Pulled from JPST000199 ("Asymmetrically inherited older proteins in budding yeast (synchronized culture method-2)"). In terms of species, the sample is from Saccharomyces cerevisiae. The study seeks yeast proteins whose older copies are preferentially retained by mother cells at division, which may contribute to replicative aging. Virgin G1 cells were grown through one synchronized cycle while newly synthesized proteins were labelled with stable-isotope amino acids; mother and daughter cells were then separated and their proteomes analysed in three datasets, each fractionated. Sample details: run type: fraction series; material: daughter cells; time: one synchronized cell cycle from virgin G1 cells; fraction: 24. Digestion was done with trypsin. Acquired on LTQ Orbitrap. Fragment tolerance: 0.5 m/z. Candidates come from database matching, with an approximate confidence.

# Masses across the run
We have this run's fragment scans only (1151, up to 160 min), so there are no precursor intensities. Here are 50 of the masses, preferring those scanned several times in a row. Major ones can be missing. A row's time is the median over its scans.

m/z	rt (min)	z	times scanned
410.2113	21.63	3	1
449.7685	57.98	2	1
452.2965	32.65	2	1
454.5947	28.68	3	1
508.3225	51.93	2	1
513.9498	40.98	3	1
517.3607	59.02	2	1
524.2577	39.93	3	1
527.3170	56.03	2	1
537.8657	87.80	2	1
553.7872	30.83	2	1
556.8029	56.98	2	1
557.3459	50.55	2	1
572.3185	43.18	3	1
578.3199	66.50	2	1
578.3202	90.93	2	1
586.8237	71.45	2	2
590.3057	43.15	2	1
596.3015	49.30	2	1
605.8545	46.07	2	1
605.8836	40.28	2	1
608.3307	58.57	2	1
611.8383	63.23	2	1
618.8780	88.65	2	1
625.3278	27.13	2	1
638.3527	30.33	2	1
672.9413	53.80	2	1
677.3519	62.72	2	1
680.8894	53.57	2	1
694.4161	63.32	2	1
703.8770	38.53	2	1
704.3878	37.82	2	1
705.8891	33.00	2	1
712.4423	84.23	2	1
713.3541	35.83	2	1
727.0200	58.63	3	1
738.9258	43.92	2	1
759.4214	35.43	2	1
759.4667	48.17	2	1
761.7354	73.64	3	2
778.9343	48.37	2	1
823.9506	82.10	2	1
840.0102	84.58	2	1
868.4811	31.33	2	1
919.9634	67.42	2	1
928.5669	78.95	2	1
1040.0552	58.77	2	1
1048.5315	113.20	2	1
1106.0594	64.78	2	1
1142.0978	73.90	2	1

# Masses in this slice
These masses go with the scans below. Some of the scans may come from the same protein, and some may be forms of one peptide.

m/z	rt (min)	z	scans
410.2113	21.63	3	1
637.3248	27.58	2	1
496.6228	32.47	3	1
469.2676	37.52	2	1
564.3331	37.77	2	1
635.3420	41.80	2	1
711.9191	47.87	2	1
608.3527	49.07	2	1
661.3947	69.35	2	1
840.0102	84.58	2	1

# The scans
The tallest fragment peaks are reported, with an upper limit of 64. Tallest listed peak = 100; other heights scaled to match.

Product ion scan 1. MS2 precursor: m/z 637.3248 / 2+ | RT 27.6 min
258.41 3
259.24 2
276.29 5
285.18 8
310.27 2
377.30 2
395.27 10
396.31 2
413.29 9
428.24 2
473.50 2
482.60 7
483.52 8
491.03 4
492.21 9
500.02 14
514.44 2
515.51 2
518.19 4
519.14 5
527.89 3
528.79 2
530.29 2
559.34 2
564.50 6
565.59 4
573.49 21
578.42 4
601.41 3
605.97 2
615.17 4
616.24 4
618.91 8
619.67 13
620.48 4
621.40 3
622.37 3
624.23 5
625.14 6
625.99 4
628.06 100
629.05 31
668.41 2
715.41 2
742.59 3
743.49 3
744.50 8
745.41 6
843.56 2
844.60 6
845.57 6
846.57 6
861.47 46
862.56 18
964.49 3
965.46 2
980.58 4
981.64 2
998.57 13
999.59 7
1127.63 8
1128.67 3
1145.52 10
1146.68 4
Call: KFHPQYYYK [90%]
Peak assignments:
mz,ion
628.06,prec-H2O++
861.47,y6
573.49,y8++
862.56,y6 M+1
500.02,y7++
998.57,y7
395.27,b3-H2O
1145.52,y8
492.21,b4-H2O
413.29,b3
1127.63,b8
999.59,y7 M+1
276.29,b2
1146.68,y8 M+1
964.49,b7
310.27,y2
965.46,b7 M+1

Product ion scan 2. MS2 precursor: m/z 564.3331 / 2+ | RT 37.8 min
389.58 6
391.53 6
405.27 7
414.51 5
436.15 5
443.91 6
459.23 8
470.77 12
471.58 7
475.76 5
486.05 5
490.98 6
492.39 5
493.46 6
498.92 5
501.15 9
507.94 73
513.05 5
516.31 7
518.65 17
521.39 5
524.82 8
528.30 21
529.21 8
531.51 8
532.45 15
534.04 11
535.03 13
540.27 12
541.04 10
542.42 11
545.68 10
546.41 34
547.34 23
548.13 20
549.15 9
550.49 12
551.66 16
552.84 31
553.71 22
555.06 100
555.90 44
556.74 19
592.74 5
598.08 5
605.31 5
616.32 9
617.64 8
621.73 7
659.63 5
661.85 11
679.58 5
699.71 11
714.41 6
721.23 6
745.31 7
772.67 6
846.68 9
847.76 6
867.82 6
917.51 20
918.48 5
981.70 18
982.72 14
Call: LPAFERPAVK [98%]
Peak assignments:
mz,ion
555.06,prec-H2O++
507.94,y9++
917.51,y8
981.70,b9
982.72,b9 M+1
540.27,b5-H2O
699.71,y6
846.68,y7
714.41,b6
918.48,y8 M+1
414.51,y4

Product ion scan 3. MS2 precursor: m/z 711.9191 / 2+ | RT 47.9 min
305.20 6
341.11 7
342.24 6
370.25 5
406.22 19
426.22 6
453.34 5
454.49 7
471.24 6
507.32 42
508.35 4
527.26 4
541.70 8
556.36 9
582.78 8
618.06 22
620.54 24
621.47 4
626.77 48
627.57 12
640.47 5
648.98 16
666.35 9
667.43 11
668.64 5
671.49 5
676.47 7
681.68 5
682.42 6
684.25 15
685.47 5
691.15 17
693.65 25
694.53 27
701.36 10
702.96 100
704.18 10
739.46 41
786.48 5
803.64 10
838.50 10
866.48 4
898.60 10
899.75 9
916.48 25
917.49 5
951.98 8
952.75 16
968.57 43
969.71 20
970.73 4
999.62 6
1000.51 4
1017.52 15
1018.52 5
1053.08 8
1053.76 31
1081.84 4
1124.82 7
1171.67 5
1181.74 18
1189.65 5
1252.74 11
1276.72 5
Call: AVAGATNVLITTASK[+6.0201] [98%]
Peak assignments:
mz,ion
702.96,prec-H2O++
626.77,y13++ or y6
739.46,y7
1053.76,y10
618.06,y13-H2O++
1181.74,y12
952.75,y9
684.25,b8
1252.74,y13 or b14-H2O
667.43,b8-NH3 or y14-H2O++
838.50,y8
666.35,b8-H2O
676.47,y14++
1124.82,y11
471.24,b6
370.25,b5
453.34,b6-H2O

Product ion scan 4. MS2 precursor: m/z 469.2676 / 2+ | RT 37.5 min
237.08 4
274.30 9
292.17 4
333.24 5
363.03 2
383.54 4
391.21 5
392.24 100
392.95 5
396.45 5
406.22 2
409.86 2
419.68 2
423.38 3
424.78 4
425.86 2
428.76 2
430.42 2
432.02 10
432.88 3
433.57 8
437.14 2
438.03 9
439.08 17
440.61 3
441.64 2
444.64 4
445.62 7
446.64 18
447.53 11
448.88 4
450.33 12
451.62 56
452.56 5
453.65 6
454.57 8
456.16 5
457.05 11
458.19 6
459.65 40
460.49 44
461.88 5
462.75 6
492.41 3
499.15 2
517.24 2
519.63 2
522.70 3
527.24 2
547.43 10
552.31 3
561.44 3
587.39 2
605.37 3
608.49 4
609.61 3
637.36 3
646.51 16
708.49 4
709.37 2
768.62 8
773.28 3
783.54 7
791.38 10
Call: GPHVTLWK [99%]
Peak assignments:
mz,ion
392.24,y6++
460.49,prec-H2O++
446.64,y3
646.51,y5
547.43,y4
791.38,b7
432.02,y7-H2O++
274.30,b3-H2O or y4++
783.54,y6
391.21,b4
333.24,y2
292.17,b3
605.37,b6
492.41,b5
587.39,b6-H2O

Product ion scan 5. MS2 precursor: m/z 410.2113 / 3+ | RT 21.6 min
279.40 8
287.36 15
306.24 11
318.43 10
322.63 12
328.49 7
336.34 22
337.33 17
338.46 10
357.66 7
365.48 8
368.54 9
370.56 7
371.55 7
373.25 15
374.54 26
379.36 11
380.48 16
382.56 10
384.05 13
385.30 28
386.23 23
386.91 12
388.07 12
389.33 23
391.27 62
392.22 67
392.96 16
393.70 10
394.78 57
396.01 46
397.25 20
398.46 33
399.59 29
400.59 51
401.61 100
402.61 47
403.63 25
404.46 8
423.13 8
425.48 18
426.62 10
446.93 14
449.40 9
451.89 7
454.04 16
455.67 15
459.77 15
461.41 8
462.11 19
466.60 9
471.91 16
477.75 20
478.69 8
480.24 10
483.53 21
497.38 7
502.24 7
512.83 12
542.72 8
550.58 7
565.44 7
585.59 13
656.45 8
Call: HHIANAC[+57.0215]LMR[+6.0201] [30%]
Peak assignments:
mz,ion
477.75,y8++
287.36,b5++
388.07,b3
322.63,b6++
656.45,y5

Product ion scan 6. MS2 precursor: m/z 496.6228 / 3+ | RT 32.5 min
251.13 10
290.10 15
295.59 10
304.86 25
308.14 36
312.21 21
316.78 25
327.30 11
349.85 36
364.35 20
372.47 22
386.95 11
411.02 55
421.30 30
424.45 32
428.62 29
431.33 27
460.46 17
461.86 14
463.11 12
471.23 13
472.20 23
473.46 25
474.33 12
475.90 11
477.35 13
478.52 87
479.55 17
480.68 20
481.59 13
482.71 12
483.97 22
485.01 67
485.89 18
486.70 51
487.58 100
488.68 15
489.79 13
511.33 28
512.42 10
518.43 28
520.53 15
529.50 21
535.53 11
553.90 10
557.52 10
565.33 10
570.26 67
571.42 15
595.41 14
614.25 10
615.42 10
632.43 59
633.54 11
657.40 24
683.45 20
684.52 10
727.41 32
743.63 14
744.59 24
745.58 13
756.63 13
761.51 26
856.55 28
Call: none found

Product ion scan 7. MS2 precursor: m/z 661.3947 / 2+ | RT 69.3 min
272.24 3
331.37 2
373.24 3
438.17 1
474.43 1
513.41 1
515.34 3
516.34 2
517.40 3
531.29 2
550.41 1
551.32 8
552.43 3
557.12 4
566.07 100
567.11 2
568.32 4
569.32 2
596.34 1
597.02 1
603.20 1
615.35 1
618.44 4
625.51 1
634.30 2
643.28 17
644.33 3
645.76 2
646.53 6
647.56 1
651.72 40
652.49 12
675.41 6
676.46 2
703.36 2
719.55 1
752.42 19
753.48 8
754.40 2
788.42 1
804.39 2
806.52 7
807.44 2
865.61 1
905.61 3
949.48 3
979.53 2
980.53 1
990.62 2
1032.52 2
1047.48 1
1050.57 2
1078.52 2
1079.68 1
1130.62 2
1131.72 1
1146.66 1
Call: no confident match

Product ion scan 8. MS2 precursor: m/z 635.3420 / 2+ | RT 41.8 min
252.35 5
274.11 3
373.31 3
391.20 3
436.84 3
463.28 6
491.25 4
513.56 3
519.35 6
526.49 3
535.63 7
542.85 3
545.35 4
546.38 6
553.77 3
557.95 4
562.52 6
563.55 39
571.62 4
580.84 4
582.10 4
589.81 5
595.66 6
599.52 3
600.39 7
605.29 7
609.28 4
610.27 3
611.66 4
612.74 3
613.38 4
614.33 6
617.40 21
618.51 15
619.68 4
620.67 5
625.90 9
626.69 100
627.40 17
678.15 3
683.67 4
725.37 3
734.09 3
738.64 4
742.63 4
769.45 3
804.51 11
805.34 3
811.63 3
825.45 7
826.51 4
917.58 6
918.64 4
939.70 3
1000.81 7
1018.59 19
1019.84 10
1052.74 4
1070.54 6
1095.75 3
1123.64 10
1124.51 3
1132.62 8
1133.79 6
Call: HNTLC[+57.0215]VASIVR [99%]
Peak assignments:
mz,ion
626.69,prec-H2O++
1018.59,y9
804.51,y7
1132.62,y10
1133.79,y10 M+1
917.58,y8
545.35,y5
609.28,b5-NH3
918.64,y8 M+1
725.37,b6
805.34,y7 M+1

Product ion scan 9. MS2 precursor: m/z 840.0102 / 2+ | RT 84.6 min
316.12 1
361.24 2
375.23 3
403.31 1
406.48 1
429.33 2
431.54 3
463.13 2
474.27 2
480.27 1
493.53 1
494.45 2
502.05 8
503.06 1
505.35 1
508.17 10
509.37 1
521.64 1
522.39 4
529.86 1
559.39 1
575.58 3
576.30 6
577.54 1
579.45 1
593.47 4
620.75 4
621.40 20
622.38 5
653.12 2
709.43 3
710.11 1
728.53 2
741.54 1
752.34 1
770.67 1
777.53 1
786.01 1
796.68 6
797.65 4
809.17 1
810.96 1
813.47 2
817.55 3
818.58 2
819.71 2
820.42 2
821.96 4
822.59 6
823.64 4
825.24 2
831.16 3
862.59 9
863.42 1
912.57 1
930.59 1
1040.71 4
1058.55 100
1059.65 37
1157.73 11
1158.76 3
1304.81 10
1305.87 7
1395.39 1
Call: no peptide assigned

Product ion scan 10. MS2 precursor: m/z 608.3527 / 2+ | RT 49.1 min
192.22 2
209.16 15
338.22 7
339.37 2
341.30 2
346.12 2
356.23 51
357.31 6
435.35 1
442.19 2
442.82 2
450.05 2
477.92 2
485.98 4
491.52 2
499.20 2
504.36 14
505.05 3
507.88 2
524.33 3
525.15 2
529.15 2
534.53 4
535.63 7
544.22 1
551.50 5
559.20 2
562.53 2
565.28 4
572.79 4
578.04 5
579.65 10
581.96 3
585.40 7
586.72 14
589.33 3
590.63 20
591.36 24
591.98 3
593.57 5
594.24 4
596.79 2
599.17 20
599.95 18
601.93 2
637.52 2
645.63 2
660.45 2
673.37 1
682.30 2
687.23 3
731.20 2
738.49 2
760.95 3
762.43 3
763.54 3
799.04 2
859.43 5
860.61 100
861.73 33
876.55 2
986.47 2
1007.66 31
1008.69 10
Call: AHFPAITPLSR[+6.0201] [99%]
Peak assignments:
mz,ion
860.61,y8
356.23,b3
861.73,y8 M+1
1007.66,y9
599.17,prec-H2O++
209.16,b2
504.36,y9++
1008.69,y9 M+1
338.22,b3-H2O
357.31,b3 M+1
763.54,y7
524.33,b5
637.52,b6
738.49,b7

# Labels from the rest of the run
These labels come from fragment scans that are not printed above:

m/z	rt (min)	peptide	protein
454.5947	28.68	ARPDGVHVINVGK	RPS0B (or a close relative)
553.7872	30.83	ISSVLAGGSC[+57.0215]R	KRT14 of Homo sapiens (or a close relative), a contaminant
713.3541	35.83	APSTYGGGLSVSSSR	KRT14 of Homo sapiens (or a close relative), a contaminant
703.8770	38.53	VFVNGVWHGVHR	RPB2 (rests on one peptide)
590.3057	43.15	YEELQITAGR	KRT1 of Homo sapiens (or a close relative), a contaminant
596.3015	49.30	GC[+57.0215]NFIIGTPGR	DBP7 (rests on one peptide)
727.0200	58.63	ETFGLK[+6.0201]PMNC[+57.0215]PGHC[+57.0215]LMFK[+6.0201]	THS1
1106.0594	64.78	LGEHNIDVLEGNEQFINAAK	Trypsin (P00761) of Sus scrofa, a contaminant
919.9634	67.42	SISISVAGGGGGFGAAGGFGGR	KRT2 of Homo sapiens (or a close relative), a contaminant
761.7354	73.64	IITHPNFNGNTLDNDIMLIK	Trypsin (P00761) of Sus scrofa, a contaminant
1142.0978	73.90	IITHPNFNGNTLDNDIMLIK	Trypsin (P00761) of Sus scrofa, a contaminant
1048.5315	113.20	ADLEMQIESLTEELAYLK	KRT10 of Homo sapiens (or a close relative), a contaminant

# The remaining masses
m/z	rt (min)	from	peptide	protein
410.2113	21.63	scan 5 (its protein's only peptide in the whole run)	HHIANAC[+57.0215]LMR[+6.0201] (only a guess)	DYS1, if the peptide is right (rests on one peptide)
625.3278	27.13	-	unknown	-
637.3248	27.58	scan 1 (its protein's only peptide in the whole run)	KFHPQYYYK	RSC4 (rests on one peptide)
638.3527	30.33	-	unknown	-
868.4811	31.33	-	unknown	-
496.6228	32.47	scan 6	unknown	-
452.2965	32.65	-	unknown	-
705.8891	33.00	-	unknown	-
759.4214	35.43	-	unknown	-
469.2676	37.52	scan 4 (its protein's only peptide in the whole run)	GPHVTLWK	UTP7 (rests on one peptide)
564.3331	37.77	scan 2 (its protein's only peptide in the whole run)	LPAFERPAVK	RPC53 (rests on one peptide)
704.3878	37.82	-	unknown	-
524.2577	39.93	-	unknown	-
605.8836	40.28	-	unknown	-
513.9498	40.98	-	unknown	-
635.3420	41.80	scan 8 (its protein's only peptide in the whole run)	HNTLC[+57.0215]VASIVR	SIP2 (or a close relative) (rests on one peptide)
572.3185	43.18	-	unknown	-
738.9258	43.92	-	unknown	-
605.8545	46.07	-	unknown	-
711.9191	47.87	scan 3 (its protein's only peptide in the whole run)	AVAGATNVLITTASK[+6.0201]	SLA2 (rests on one peptide)
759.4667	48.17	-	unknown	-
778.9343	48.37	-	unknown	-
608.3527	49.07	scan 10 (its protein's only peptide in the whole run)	AHFPAITPLSR[+6.0201]	NRP1 (rests on one peptide)
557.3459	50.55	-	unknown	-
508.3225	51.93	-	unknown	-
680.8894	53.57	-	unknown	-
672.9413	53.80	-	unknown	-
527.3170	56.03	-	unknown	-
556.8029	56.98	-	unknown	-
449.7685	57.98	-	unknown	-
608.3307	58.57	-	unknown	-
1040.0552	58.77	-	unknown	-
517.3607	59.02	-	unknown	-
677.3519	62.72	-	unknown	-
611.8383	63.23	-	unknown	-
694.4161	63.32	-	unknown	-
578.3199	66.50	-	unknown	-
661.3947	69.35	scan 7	unknown	-
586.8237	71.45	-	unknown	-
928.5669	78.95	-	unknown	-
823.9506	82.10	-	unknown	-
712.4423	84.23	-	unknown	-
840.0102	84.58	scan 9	unknown	-
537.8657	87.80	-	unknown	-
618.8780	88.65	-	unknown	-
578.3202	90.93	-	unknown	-